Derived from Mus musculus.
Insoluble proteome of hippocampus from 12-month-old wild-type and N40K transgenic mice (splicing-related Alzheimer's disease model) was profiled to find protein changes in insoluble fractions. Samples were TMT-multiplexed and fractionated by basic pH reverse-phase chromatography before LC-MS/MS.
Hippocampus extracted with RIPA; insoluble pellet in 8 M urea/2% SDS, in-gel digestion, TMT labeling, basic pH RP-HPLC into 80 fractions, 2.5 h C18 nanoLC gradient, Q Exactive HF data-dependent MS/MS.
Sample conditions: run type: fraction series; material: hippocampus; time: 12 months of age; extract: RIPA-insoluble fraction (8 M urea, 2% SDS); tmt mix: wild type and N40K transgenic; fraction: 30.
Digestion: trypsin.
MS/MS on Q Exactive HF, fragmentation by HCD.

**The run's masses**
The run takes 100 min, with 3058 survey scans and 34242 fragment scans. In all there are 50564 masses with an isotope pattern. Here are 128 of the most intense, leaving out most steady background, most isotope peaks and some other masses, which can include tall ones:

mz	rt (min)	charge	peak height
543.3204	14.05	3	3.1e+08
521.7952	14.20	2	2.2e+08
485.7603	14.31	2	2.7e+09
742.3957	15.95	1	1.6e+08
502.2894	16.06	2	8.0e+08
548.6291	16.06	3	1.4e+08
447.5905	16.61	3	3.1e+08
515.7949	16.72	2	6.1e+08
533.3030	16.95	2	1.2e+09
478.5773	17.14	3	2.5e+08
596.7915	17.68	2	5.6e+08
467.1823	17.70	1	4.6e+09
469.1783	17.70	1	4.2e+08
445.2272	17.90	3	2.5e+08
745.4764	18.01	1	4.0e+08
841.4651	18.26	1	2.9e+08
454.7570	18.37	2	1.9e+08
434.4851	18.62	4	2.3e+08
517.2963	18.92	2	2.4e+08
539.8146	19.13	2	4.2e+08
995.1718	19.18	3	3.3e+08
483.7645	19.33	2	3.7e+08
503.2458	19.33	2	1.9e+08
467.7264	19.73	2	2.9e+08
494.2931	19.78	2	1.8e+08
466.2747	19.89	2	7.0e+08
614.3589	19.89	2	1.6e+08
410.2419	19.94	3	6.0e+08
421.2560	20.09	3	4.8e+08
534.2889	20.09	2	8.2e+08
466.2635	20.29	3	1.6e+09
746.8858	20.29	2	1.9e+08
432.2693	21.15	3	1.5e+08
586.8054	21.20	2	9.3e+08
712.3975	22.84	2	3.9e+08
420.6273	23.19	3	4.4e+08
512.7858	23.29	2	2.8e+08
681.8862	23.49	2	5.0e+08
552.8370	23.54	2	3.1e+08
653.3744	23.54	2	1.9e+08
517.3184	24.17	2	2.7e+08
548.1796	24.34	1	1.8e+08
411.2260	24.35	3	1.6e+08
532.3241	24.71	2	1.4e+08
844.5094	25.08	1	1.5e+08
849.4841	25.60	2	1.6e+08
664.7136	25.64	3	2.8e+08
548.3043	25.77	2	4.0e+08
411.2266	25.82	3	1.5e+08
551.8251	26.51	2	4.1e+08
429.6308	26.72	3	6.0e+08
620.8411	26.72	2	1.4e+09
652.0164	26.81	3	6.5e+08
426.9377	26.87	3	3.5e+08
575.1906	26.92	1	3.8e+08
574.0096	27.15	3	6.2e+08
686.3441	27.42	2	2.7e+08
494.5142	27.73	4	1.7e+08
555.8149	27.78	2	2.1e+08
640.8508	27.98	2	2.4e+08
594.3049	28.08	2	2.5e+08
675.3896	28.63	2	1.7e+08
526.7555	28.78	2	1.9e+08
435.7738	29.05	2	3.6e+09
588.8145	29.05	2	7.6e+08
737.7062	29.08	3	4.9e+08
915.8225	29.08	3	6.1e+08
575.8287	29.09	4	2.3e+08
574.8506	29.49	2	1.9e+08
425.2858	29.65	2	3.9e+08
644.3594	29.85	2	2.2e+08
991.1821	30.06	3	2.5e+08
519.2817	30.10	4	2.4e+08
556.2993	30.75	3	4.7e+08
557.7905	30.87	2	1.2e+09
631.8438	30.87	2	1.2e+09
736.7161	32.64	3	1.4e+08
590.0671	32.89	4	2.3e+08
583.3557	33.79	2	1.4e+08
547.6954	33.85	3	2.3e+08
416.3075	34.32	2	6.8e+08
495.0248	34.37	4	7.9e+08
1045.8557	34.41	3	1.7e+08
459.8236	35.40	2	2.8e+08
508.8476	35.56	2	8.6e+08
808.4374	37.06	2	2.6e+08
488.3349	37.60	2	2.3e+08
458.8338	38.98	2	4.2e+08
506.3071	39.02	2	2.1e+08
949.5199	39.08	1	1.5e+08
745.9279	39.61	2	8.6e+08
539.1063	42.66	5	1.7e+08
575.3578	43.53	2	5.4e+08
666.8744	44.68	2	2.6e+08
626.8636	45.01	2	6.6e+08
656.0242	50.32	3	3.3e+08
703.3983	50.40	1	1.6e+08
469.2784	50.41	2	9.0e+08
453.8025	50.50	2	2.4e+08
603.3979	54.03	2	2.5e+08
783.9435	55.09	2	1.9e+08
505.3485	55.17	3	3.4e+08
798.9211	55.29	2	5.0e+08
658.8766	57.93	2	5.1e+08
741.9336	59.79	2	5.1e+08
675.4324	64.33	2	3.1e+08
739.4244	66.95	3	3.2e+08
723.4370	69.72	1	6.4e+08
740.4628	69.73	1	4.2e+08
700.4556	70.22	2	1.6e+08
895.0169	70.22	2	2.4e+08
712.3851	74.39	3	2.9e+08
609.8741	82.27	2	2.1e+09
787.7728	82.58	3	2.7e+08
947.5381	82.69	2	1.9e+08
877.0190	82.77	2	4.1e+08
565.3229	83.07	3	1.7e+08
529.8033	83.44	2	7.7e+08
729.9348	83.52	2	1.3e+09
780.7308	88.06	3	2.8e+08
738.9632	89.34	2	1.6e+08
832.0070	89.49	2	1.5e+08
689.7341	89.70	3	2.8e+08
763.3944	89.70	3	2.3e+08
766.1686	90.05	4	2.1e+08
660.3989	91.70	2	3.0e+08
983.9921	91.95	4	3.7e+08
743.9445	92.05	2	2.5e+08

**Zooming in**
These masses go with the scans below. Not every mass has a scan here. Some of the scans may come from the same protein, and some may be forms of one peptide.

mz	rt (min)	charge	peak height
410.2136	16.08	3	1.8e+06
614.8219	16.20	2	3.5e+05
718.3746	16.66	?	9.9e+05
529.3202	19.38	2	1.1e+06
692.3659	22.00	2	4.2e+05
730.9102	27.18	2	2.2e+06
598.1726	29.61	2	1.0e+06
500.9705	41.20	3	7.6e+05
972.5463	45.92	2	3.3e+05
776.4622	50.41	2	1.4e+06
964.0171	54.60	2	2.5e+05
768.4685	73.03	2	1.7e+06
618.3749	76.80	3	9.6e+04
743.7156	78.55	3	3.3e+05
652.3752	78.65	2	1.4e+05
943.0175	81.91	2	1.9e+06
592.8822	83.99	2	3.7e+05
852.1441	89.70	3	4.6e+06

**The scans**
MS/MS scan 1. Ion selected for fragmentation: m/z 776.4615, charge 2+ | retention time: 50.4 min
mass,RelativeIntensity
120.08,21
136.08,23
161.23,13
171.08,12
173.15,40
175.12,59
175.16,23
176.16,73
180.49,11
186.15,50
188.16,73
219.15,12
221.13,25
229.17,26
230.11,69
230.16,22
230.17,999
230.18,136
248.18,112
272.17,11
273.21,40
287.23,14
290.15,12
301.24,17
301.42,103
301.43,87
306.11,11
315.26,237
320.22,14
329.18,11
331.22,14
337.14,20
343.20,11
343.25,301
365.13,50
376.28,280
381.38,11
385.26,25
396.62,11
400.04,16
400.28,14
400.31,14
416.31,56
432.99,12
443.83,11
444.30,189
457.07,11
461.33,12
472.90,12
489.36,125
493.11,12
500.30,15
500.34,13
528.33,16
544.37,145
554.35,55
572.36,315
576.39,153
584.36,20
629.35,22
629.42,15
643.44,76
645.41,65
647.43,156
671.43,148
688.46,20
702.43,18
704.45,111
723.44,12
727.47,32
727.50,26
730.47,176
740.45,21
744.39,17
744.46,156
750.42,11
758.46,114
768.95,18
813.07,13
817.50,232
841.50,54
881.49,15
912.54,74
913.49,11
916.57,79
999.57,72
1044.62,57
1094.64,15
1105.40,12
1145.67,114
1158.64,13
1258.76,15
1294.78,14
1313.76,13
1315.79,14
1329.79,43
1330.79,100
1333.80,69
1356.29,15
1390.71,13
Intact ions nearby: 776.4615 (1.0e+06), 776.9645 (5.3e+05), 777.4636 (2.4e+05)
Putative peptide: (tmt)-ITQVSM(ox)ASLK(tmt)
Conf.: 99%
Ions assigned:
  376.28 y1
  489.36 y2
  576.39 y3
  647.43 y4
  881.49 y6
  343.25 b1
  444.30 b2
  572.36 b3
  671.43 b4
  758.46 b5
  629.42 y4-H2O
  817.50 y6-CH4SO
  916.57 y7-CH4SO
  1044.62 y8-CH4SO
  1145.67 y9-CH4SO
  554.35 b3-H2O
  740.45 b5-H2O
  841.50 b6-CH4SO
  912.54 b7-CH4SO
  999.57 b8-CH4SO
  1158.64 b9-H2O
  315.26 a1
  416.31 a2
  544.37 a3
  643.44 a4
  730.47 a5
  744.46 p-CH4SO^2+
  306.11 internal SM(ox)A
  329.18 internal TQV
  230.17 tag ion

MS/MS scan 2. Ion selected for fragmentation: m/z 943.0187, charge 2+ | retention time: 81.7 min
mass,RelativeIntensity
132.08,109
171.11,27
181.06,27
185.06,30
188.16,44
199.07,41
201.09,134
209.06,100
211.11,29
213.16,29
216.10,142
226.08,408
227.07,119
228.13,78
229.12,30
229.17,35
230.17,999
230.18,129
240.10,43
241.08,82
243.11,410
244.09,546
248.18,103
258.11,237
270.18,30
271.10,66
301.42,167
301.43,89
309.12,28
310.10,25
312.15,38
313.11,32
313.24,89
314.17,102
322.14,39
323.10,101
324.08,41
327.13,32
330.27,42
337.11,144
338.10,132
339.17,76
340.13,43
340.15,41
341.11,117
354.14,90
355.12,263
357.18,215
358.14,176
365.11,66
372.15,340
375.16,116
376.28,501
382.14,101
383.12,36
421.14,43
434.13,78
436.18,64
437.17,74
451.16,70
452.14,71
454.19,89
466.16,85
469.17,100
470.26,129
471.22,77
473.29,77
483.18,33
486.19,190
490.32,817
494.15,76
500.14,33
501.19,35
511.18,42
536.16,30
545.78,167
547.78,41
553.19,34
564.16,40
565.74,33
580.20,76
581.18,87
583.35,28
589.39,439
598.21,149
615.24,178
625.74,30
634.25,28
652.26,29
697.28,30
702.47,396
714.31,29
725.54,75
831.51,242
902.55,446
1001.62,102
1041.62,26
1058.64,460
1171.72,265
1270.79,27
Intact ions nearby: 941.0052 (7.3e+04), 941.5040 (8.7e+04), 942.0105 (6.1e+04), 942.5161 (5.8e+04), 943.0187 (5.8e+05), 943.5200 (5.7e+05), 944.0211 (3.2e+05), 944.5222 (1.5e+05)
Putative peptide: NENQEVIGVAELVNK(tmt)
Conf.: 99%
Ions assigned:
  376.28 y1
  490.32 y2
  589.39 y3
  702.47 y4
  831.51 y5
  902.55 y6
  1001.62 y7
  1058.64 y8
  1171.72 y9
  1270.79 y10
  244.09 b2
  358.14 b3
  486.19 b4
  615.24 b5
  714.31 b6
  473.29 y2-NH3
  1041.62 y8-NH3
  226.08 b2-H2O
  227.07 b2-NH3
  340.13 b3-H2O
  341.11 b3-NH3
  469.17 b4-NH3
  598.21 b5-NH3
  697.28 b6-NH3
  216.10 a2
  171.11 internal IG
  201.09 internal AE
  211.11 internal EV-H2O
  213.16 internal VI
  228.13 internal GVA
  229.12 internal EV
  240.10 internal QE-H2O
  243.11 internal NQ
  258.11 internal QE
  270.18 internal VIG
  314.17 internal AEL
  339.17 internal QEV-H2O
  354.14 internal ENQ-H2O
  357.18 internal QEV
  372.15 internal ENQ
  470.26 internal QEVI
  471.22 internal NQEV
  501.19 internal ENQE
  230.17 tag ion

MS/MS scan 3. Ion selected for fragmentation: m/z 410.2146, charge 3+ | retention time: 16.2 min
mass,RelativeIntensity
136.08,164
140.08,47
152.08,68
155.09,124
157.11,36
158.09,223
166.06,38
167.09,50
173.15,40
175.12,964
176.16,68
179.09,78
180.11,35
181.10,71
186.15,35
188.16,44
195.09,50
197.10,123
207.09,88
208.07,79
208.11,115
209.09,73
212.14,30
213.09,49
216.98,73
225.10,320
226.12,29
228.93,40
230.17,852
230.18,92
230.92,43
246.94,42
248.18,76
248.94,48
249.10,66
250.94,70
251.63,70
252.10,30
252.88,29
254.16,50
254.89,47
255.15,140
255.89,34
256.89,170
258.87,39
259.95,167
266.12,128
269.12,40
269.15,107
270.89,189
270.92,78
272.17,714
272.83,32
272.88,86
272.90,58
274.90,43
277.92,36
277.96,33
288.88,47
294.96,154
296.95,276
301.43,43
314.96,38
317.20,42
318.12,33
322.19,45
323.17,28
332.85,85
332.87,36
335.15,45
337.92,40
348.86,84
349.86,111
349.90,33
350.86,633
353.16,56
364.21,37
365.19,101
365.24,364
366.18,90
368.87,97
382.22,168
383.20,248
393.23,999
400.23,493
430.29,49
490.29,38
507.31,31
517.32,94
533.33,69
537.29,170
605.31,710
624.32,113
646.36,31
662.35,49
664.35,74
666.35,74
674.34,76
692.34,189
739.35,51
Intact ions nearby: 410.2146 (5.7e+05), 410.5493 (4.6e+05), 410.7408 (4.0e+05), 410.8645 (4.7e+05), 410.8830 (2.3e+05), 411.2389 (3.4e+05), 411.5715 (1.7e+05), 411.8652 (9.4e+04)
Putative peptide: (tmt)-YPDSHQPR
Conf.: 99%
Ions assigned:
  175.12 y1
  272.17 y2
  400.23 y3
  537.29 y4
  269.15 y4^2+
  624.32 y5
  739.35 y6
  393.23 b1
  490.29 b2
  605.31 b3
  692.34 b4
  157.11 y1-H2O
  158.09 y1-NH3
  254.16 y2-H2O
  255.15 y2-NH3
  382.22 y3-H2O
  383.20 y3-NH3
  674.34 b4-H2O
  365.24 a1
  664.35 a4
  197.10 internal SH-CO
  207.09 internal SH-H2O
  213.09 internal PD
  225.10 internal SH
  226.12 internal QP
  266.12 internal HQ
  335.15 internal SHQ-H2O
  353.16 internal SHQ
  136.08 imm(Y)
  230.17 tag ion

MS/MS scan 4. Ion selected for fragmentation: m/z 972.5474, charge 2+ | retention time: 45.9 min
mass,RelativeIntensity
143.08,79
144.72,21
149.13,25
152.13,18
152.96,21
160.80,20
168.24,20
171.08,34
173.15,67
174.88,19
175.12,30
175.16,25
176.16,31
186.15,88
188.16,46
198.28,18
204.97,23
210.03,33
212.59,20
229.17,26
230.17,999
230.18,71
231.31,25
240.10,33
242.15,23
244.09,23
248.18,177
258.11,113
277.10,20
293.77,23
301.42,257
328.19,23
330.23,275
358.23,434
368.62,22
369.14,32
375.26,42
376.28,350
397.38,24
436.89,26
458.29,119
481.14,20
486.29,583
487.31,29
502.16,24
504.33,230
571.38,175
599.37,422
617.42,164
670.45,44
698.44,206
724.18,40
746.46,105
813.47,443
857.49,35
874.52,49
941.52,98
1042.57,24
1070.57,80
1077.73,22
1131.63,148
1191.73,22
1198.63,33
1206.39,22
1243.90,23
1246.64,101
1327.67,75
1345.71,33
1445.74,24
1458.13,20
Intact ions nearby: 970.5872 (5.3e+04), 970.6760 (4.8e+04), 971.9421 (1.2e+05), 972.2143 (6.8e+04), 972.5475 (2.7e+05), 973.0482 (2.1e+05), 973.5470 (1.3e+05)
Putative peptide: (tmt)-QQLVDQEQELQK(tmt)
Conf.: 99%
Ions assigned:
  376.28 y1
  504.33 y2
  617.42 y3
  746.46 y4
  874.52 y5
  1131.63 y7
  1246.64 y8
  1345.71 y9
  358.23 b1
  486.29 b2
  599.37 b3
  698.44 b4
  813.47 b5
  941.52 b6
  1070.57 b7
  1198.63 b8
  1327.67 b9
  487.31 y2-NH3
  857.49 y5-NH3
  330.23 a1
  458.29 a2
  571.38 a3
  670.45 a4
  1042.57 a7
  240.10 internal QE-H2O
  242.15 internal QL
  244.09 internal DQ
  258.11 internal QE
  328.19 internal LVD
  230.17 tag ion

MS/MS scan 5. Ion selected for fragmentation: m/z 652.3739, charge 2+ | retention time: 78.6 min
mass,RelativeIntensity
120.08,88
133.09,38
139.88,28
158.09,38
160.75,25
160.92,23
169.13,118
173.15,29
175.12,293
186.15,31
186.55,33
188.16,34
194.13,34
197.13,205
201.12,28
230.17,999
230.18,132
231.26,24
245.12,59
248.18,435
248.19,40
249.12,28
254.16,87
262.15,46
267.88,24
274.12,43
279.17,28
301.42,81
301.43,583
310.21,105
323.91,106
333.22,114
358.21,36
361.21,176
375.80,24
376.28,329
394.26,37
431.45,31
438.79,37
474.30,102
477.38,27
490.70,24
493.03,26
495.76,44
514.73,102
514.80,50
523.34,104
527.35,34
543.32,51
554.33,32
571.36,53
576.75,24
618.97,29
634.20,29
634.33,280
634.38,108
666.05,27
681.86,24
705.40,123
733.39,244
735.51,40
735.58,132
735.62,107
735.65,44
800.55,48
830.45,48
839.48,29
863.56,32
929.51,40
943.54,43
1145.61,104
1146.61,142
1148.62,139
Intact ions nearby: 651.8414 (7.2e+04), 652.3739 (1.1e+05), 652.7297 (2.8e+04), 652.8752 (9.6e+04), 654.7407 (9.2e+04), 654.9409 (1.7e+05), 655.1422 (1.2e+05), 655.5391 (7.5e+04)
Putative peptide: (tmt)-MLC(cam)VPVISR
Conf.: 99%
Ions assigned:
  175.12 y1
  262.15 y2
  571.36 y5
  943.54 y8
  361.21 b1
  474.30 b2
  634.33 b3
  733.39 b4
  830.45 b5
  929.51 b6
  158.09 y1-NH3
  245.12 y2-NH3
  358.21 y3-NH3
  554.33 y5-NH3
  333.22 a1
  705.40 a4
  310.21 internal PVI
  230.17 tag ion

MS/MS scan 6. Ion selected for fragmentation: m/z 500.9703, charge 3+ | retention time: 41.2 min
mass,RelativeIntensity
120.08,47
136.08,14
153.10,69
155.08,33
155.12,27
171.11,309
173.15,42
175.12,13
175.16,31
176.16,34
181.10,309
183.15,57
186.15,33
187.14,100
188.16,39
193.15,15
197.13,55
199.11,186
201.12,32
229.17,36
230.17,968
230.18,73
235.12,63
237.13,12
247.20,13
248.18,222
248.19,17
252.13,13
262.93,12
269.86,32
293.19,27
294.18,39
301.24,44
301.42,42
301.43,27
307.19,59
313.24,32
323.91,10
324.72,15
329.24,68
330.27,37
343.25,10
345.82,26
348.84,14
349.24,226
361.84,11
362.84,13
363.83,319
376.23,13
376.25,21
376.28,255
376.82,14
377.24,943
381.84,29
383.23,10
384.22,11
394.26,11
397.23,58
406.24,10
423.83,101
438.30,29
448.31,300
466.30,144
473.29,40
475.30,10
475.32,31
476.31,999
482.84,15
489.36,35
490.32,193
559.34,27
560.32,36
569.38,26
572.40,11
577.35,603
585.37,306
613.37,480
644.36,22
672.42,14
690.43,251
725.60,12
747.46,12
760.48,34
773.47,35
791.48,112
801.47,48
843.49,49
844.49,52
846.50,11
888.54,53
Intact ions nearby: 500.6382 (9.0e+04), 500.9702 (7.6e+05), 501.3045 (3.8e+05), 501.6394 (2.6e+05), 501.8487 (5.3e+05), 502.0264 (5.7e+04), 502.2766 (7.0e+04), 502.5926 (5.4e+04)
Putative peptide: (tmt)-FVHPTLSNK(tmt)
Conf.: 99%
Ions assigned:
  376.28 y1
  490.32 y2
  577.35 y3
  690.43 y4
  791.48 y5
  888.54 y6
  377.24 b1
  476.31 b2
  613.37 b3
  307.19 b3^2+
  406.24 b5^2+
  473.29 y2-NH3
  559.34 y3-H2O
  560.32 y3-NH3
  672.42 y4-H2O
  773.47 y5-H2O
  397.23 b5-H2O^2+
  349.24 a1
  448.31 a2
  585.37 a3
  171.11 internal PT-CO
  181.10 internal PT-H2O
  199.11 internal PT
  201.12 internal LS
  235.12 internal HP
  237.13 internal VH
  120.08 imm(F)
  230.17 tag ion

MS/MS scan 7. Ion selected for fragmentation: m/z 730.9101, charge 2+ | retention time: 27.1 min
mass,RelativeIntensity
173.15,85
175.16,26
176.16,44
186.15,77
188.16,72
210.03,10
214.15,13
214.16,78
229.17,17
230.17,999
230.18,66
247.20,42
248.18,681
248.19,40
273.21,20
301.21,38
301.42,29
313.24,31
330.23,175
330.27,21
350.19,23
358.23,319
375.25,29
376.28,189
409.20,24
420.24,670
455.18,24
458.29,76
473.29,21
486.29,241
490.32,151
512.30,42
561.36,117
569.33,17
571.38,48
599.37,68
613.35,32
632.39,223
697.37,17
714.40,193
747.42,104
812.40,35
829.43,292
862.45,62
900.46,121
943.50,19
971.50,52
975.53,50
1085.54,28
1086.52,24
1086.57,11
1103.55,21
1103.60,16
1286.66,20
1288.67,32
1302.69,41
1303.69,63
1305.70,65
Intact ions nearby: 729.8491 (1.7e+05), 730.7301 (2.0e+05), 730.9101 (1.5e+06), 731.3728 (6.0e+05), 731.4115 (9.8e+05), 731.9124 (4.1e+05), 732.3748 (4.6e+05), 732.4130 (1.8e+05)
Putative peptide: (tmt)-QQLDDAANK(tmt)
Conf.: 99%
Ions assigned:
  376.28 y1
  490.32 y2
  561.36 y3
  632.39 y4
  747.42 y5
  862.45 y6
  975.53 y7
  1103.60 y8
  358.23 b1
  486.29 b2
  599.37 b3
  714.40 b4
  829.43 b5
  900.46 b6
  971.50 b7
  1085.54 b8
  473.29 y2-NH3
  1086.57 y8-NH3
  697.37 b4-NH3
  812.40 b5-NH3
  330.23 a1
  458.29 a2
  571.38 a3
  943.50 a7
  230.17 tag ion

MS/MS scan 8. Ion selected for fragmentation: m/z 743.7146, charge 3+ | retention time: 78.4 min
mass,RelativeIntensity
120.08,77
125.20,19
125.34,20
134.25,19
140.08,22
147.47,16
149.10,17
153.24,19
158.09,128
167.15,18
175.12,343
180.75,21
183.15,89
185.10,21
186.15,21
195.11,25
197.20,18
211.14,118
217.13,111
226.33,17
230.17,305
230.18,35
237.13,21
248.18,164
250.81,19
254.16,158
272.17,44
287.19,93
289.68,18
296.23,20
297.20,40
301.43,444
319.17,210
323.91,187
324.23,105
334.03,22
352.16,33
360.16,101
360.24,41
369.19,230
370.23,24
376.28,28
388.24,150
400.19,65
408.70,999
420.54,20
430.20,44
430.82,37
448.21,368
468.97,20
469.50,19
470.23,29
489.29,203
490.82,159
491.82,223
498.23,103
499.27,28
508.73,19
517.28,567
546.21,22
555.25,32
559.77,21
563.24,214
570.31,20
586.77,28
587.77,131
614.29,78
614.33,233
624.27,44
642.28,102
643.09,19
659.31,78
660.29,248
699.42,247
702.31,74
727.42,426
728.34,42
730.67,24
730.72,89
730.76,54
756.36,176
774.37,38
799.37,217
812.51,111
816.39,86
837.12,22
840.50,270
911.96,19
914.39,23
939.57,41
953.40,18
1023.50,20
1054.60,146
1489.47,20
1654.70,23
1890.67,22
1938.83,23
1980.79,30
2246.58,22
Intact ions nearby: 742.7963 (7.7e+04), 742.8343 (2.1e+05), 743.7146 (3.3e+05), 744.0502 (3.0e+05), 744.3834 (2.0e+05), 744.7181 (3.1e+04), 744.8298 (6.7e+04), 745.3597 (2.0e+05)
Putative peptide: (tmt)-GTEPIIVDPFDPRDEGSR
Conf.: 99%
Ions assigned:
  175.12 y1
  319.17 y3
  448.21 y4
  563.24 y5
  816.39 y7
  408.70 y7^2+
  287.19 b1
  388.24 b2
  517.28 b3
  614.33 b4
  727.42 b5
  840.50 b6
  939.57 b7
  1054.60 b8
  158.09 y1-NH3
  430.20 y4-H2O
  546.21 y5-NH3
  702.31 y6-NH3
  799.37 y7-NH3
  400.19 y7-NH3^2+
  914.39 y8-NH3
  370.23 b2-H2O
  499.27 b3-H2O
  360.24 a2
  489.29 a3
  699.42 a5
  812.51 a6
  183.15 internal PI-CO
  211.14 internal PI
  254.16 internal PR
  324.23 internal PII
  360.16 internal DPF
  369.19 internal DPR
  498.23 internal PRDE
  555.25 internal PRDEG
  642.28 internal PRDEGS
  728.34 internal PFDPRD
  120.08 imm(F)
  230.17 tag ion

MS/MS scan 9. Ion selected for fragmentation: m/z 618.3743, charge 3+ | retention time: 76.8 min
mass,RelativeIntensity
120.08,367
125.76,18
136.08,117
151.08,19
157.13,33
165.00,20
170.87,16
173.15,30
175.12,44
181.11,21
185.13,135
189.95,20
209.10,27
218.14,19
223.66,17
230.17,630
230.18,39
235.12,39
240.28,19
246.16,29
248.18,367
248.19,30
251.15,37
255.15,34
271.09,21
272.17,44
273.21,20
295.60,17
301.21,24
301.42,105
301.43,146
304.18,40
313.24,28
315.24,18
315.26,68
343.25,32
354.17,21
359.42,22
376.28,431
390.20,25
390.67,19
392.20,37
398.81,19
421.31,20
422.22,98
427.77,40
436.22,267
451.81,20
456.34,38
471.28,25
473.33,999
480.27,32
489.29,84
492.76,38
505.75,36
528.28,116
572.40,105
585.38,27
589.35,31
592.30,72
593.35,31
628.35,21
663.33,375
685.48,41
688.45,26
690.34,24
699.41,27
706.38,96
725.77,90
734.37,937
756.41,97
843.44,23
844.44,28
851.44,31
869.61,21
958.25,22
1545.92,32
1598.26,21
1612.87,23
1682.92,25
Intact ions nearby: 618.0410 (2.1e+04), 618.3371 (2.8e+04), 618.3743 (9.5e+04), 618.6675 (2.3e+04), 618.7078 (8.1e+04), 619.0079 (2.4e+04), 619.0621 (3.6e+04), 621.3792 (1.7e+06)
Putative peptide: (tmt)-C(cam)TTAAHLALLVPK(tmt)
Conf.: 99%
Ions assigned:
  376.28 y1
  473.33 y2
  572.40 y3
  685.48 y4
  869.61 y6
  390.20 b1
  592.30 b3
  663.33 b4
  734.37 b5
  436.22 b6^2+
  492.76 b7^2+
  528.28 b8^2+
  706.38 a5
  157.13 internal LA-CO
  181.11 internal AH-CO
  185.13 internal LA
  209.10 internal AH
  251.15 internal HL
  230.17 tag ion

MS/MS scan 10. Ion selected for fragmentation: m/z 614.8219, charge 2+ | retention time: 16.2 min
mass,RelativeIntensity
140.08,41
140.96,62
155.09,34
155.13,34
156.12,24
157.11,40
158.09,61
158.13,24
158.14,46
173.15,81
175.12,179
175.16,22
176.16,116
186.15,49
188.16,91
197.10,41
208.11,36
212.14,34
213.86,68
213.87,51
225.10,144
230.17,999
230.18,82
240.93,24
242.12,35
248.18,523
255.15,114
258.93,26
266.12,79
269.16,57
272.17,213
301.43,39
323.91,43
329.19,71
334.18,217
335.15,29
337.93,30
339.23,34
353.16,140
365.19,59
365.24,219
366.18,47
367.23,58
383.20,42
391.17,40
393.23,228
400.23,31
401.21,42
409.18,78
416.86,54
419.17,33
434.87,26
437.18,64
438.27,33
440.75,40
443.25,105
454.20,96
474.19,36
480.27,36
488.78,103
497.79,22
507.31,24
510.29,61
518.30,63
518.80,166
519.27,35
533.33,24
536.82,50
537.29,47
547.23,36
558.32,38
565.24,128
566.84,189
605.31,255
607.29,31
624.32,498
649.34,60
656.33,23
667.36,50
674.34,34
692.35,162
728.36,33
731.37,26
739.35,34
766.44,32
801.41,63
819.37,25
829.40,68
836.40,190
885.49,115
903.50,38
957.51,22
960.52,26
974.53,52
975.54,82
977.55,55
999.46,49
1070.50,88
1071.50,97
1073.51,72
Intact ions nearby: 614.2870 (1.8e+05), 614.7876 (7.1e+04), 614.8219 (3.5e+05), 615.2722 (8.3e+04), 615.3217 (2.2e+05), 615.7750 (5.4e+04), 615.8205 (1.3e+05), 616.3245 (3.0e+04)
Same neutral mass as scan 3, at another charge and at about the same time. Shared peaks include that scan's b3, b4, y1, y2, y3, y4, y5 and y6.
Putative peptide: (tmt)-YPDSHQPR
Conf.: 90%
Ions assigned:
  175.12 y1
  272.17 y2
  400.23 y3
  537.29 y4
  624.32 y5
  739.35 y6
  836.40 y7
  393.23 b1
  605.31 b3
  692.35 b4
  829.40 b5
  157.11 y1-H2O
  158.09 y1-NH3
  255.15 y2-NH3
  383.20 y3-NH3
  607.29 y5-NH3
  819.37 y7-NH3
  674.34 b4-H2O
  365.24 a1
  801.41 a5
  335.15 internal SHQ-H2O
  353.16 internal SHQ
  437.18 internal PDSH
  565.24 internal PDSHQ
  230.17 tag ion

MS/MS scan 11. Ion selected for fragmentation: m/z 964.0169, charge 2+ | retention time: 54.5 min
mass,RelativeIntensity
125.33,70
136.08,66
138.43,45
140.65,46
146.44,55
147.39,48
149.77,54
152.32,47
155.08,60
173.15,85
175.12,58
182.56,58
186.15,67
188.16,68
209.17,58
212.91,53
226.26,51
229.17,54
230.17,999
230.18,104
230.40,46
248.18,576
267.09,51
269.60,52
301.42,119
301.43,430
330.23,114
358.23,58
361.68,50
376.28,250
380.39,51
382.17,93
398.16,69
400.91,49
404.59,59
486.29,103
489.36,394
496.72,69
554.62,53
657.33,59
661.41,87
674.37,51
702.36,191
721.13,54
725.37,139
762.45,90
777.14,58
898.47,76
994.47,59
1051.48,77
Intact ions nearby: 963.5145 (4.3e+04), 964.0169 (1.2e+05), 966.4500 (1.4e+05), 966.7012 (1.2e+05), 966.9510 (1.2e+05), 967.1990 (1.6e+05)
Putative peptide: (tmt)-QQSEYEGLTGDLK(tmt) picked at isotope +1
Conf.: 99%
Ions assigned:
  376.28 y1
  489.36 y2
  661.41 y4
  762.45 y5
  358.23 b1
  486.29 b2
  702.36 b4
  994.47 b6
  1051.48 b7
  330.23 a1
  674.37 a4
  136.08 imm(Y)
  230.17 tag ion

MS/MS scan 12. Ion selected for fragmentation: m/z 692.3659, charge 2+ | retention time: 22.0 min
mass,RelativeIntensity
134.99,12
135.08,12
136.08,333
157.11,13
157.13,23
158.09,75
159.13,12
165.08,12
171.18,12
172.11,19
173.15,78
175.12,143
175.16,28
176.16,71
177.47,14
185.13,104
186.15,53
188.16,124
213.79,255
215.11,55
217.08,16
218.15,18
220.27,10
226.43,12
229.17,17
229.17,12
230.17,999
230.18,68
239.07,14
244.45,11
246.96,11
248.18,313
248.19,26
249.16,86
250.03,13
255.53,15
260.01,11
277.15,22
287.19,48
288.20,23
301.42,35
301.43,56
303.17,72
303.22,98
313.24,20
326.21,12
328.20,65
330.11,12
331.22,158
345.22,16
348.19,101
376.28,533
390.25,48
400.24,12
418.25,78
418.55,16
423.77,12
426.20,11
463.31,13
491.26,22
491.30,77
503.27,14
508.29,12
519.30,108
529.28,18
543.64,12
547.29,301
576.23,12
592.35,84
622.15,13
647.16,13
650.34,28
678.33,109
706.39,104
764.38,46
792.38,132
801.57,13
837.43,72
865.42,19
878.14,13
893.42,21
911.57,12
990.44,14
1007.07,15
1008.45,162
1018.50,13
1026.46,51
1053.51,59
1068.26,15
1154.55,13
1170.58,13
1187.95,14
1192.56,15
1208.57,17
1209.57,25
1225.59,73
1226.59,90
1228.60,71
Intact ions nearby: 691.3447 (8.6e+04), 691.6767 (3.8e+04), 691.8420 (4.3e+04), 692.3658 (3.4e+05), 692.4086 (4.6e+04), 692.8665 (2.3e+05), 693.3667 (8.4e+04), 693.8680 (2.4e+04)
Putative peptide: (tmt)-TSEMNTDK(tmt)
Conf.: 99%
Ions assigned:
  376.28 y1
  491.30 y2
  592.35 y3
  706.39 y4
  837.43 y5
  1053.51 y7
  331.22 b1
  418.25 b2
  547.29 b3
  678.33 b4
  792.38 b5
  893.42 b6
  1008.45 b7
  400.24 b2-H2O
  529.28 b3-H2O
  990.44 b7-H2O
  303.22 a1
  390.25 a2
  519.30 a3
  650.34 a4
  764.38 a5
  865.42 a6
  230.17 tag ion

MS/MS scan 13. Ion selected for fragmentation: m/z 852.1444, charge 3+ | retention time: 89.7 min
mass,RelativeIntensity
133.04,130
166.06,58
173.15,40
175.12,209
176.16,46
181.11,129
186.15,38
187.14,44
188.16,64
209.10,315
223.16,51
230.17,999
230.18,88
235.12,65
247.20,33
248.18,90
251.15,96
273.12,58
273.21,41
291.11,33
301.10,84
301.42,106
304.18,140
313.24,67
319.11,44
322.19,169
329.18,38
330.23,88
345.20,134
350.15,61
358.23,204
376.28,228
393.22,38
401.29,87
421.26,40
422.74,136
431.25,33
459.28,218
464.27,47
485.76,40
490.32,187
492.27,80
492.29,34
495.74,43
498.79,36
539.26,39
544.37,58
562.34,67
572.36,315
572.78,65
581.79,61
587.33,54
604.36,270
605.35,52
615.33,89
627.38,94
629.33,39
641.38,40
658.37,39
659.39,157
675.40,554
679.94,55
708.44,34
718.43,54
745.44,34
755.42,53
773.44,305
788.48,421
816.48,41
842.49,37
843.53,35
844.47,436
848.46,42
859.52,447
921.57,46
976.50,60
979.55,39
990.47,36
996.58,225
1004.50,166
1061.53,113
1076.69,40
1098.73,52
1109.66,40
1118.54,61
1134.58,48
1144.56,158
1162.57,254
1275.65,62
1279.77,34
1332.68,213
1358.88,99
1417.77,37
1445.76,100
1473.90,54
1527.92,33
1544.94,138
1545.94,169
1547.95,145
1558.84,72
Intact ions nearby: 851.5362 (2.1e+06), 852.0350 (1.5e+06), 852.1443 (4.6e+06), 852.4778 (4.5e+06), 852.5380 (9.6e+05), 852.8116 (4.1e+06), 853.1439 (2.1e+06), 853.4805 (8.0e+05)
Putative peptide: (tmt)-QTISNAC(cam)GTIGLIHAIANNK(tmt)
Conf.: 99%
Ions assigned:
  376.28 y1
  490.32 y2
  604.36 y3
  675.40 y4
  788.48 y5
  859.52 y6
  996.58 y7
  498.79 y7^2+
  1109.66 y8
  1279.77 y10
  358.23 b1
  459.28 b2
  572.36 b3
  659.39 b4
  773.44 b5
  844.47 b6
  1004.50 b7
  1061.53 b8
  1162.57 b9
  1275.65 b10
  1332.68 b11
  1445.76 b12
  1558.84 b13
  848.46 b14^2+
  587.33 y3-NH3
  658.37 y4-NH3
  842.49 y6-NH3
  979.55 y7-NH3
  641.38 b4-H2O
  755.42 b5-H2O
  1144.56 b9-H2O
  330.23 a1
  544.37 a3
  745.44 a5
  816.48 a6
  976.50 a7
  1134.58 a9
  1417.77 a12
  181.11 internal HA-CO
  209.10 internal HA
  223.16 internal IH-CO
  251.15 internal IH
  273.12 internal SNA
  301.10 internal C(cam)GT-H2O
  319.11 internal C(cam)GT
  322.19 internal IHA
  329.18 internal GTIG
  393.22 internal HAIA
  421.26 internal GLIH
  133.04 imm(C(cam))
  230.17 tag ion

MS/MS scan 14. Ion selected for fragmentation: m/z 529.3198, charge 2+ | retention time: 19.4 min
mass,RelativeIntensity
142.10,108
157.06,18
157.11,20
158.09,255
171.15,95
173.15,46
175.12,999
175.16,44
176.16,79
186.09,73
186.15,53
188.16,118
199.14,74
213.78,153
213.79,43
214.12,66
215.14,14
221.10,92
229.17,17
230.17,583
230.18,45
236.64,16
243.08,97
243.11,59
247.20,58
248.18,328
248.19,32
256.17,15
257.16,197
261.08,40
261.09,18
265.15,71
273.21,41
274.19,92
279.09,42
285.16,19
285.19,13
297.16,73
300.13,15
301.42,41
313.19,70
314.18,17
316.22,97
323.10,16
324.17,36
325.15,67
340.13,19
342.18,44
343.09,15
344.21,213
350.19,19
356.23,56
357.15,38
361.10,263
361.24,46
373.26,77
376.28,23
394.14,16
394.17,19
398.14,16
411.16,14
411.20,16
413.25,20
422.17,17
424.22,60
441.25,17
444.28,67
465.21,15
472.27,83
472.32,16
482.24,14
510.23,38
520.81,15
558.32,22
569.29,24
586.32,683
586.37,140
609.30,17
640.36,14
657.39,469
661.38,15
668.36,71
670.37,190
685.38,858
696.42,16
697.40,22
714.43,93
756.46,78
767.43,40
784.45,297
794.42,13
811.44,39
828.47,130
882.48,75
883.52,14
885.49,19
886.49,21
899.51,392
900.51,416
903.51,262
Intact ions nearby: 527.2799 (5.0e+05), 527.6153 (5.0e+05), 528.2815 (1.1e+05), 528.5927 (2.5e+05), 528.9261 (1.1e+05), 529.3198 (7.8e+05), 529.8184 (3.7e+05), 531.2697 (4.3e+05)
Putative peptide: (tmt)-NQGGVVVR
Conf.: 99%
Ions assigned:
  175.12 y1
  274.19 y2
  373.26 y3
  472.32 y4
  586.37 y6
  714.43 y7
  344.21 b1
  472.27 b2
  586.32 b4
  685.38 b5
  784.45 b6
  883.52 b7
  157.11 y1-H2O
  158.09 y1-NH3
  257.16 y2-NH3
  356.23 y3-NH3
  697.40 y7-NH3
  569.29 b4-NH3
  668.36 b5-NH3
  767.43 b6-NH3
  316.22 a1
  444.28 a2
  558.32 a4
  657.39 a5
  756.46 a6
  520.81 p-NH3^2+
  171.15 internal VV-CO
  186.09 internal QG
  199.14 internal VV
  214.12 internal GGV
  243.11 internal QGG
  256.17 internal GVV
  313.19 internal GGVV
  342.18 internal QGGV
  230.17 tag ion

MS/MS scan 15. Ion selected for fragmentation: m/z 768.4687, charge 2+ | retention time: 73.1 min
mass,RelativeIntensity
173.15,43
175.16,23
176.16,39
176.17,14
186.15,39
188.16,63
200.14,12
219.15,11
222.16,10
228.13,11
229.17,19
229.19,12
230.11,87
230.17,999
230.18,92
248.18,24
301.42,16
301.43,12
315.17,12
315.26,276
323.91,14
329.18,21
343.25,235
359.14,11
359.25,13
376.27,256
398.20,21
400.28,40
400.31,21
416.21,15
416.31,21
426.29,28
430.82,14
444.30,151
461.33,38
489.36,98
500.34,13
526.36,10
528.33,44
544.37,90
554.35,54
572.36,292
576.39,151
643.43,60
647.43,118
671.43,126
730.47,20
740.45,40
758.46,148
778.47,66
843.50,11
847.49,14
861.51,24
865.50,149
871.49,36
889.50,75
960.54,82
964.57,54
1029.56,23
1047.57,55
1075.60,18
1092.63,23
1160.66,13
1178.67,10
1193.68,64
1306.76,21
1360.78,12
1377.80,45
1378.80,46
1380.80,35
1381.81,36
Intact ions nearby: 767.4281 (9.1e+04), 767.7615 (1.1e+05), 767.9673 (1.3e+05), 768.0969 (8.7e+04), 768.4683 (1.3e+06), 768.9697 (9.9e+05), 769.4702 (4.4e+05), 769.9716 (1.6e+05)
Compared with scan 1, this peptide measures about 15.99 Da lighter. The peaks in common include that scan's b2, b3, b4, b5, y1, y2, y3 and y4. Shifted by that mass: that scan's y6 to 865.50.
Putative peptide: (tmt)-ITQVSMASLK(tmt)
Conf.: 99%
Ions assigned:
  376.27 y1
  489.36 y2
  576.39 y3
  647.43 y4
  778.47 y5
  865.50 y6
  964.57 y7
  1092.63 y8
  1193.68 y9
  343.25 b1
  444.30 b2
  572.36 b3
  671.43 b4
  758.46 b5
  889.50 b6
  960.54 b7
  1047.57 b8
  1160.66 b9
  359.25 y1-NH3
  847.49 y6-H2O
  1075.60 y8-NH3
  426.29 b2-H2O
  554.35 b3-H2O
  740.45 b5-H2O
  871.49 b6-H2O
  1029.56 b8-H2O
  315.26 a1
  416.31 a2
  544.37 a3
  643.43 a4
  730.47 a5
  861.51 a6
  200.14 internal QV-CO
  228.13 internal QV
  230.11 internal TQ
  315.17 internal QVS
  329.18 internal TQV
  416.21 internal TQVS
  230.17 tag ion

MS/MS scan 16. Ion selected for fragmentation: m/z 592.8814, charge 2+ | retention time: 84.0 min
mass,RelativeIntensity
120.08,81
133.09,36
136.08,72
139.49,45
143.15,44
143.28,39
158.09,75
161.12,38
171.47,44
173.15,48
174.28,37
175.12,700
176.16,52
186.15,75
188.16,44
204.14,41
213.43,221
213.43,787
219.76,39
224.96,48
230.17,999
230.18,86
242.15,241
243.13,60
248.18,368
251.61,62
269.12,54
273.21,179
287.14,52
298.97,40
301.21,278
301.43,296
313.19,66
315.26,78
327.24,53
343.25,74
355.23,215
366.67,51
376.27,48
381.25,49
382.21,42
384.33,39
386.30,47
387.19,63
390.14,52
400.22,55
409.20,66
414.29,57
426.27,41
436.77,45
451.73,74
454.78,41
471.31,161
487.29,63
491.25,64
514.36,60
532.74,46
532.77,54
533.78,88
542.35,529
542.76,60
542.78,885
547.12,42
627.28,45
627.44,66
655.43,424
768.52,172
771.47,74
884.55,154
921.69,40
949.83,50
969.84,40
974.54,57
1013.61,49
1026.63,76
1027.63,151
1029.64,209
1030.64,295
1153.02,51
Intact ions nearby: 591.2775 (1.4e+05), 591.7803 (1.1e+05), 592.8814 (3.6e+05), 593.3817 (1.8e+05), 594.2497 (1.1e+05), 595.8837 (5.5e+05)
Putative peptide: (tmt)-ALGALLLER
Conf.: 99%
Ions assigned:
  175.12 y1
  771.47 y7
  884.55 y8
  301.21 b1
  414.29 b2
  471.31 b3
  542.35 b4
  655.43 b5
  768.52 b6
  158.09 y1-NH3
  287.14 y2-NH3
  400.22 y3-NH3
  273.21 a1
  386.30 a2
  514.36 a4
  627.44 a5
  242.15 internal LGA
  355.23 internal LGAL
  230.17 tag ion

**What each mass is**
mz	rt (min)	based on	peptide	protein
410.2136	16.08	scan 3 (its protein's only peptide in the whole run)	(tmt)-YPDSHQPR	Hax1 (rests on one peptide)
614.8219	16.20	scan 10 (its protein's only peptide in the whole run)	(tmt)-YPDSHQPR	Hax1 (rests on one peptide)
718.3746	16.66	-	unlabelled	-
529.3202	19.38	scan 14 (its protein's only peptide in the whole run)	(tmt)-NQGGVVVR	Tmem200a (rests on one peptide)
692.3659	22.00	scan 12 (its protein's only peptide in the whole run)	(tmt)-TSEMNTDK(tmt)	Nmd3 (rests on one peptide)
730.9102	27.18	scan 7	(tmt)-QQLDDAANK(tmt)	Ankrd26
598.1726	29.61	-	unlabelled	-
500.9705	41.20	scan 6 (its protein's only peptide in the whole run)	(tmt)-FVHPTLSNK(tmt)	Reep2 (rests on one peptide)
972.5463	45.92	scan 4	(tmt)-QQLVDQEQELQK(tmt)	Cdk5rap2
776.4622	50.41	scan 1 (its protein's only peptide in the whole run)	(tmt)-ITQVSM(ox)ASLK(tmt)	Exoc2 (rests on one peptide)
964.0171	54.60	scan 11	(tmt)-QQSEYEGLTGDLK(tmt) picked at isotope +1	Cdk5rap2
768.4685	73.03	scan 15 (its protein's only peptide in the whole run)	(tmt)-ITQVSMASLK(tmt)	Exoc2 (rests on one peptide)
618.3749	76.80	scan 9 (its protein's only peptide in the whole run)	(tmt)-C(cam)TTAAHLALLVPK(tmt)	Slc12a4 (rests on one peptide)
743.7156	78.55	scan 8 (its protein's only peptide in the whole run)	(tmt)-GTEPIIVDPFDPRDEGSR	Cblb (rests on one peptide)
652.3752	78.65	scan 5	(tmt)-MLC(cam)VPVISR	Pde2a
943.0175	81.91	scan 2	NENQEVIGVAELVNK(tmt)	Pde2a
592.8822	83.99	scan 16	(tmt)-ALGALLLER	Cdk5rap2
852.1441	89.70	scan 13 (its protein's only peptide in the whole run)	(tmt)-QTISNAC(cam)GTIGLIHAIANNK(tmt)	Uchl3 (rests on one peptide)

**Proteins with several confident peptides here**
- Scans 2 and 5: 2 peptides of cGMP-dependent 3',5'-cyclic phosphodiesterase (Pde2a, Q922S4). These scans cover residues 325-333 and 508-522 of its 939 residues.
- Scans 4, 11 and 16: 3 peptides of CDK5 regulatory subunit-associated protein 2 (Cdk5rap2, Q8K389). These scans cover residues 542-554, 794-802 and 1209-1220 of its 1822 residues.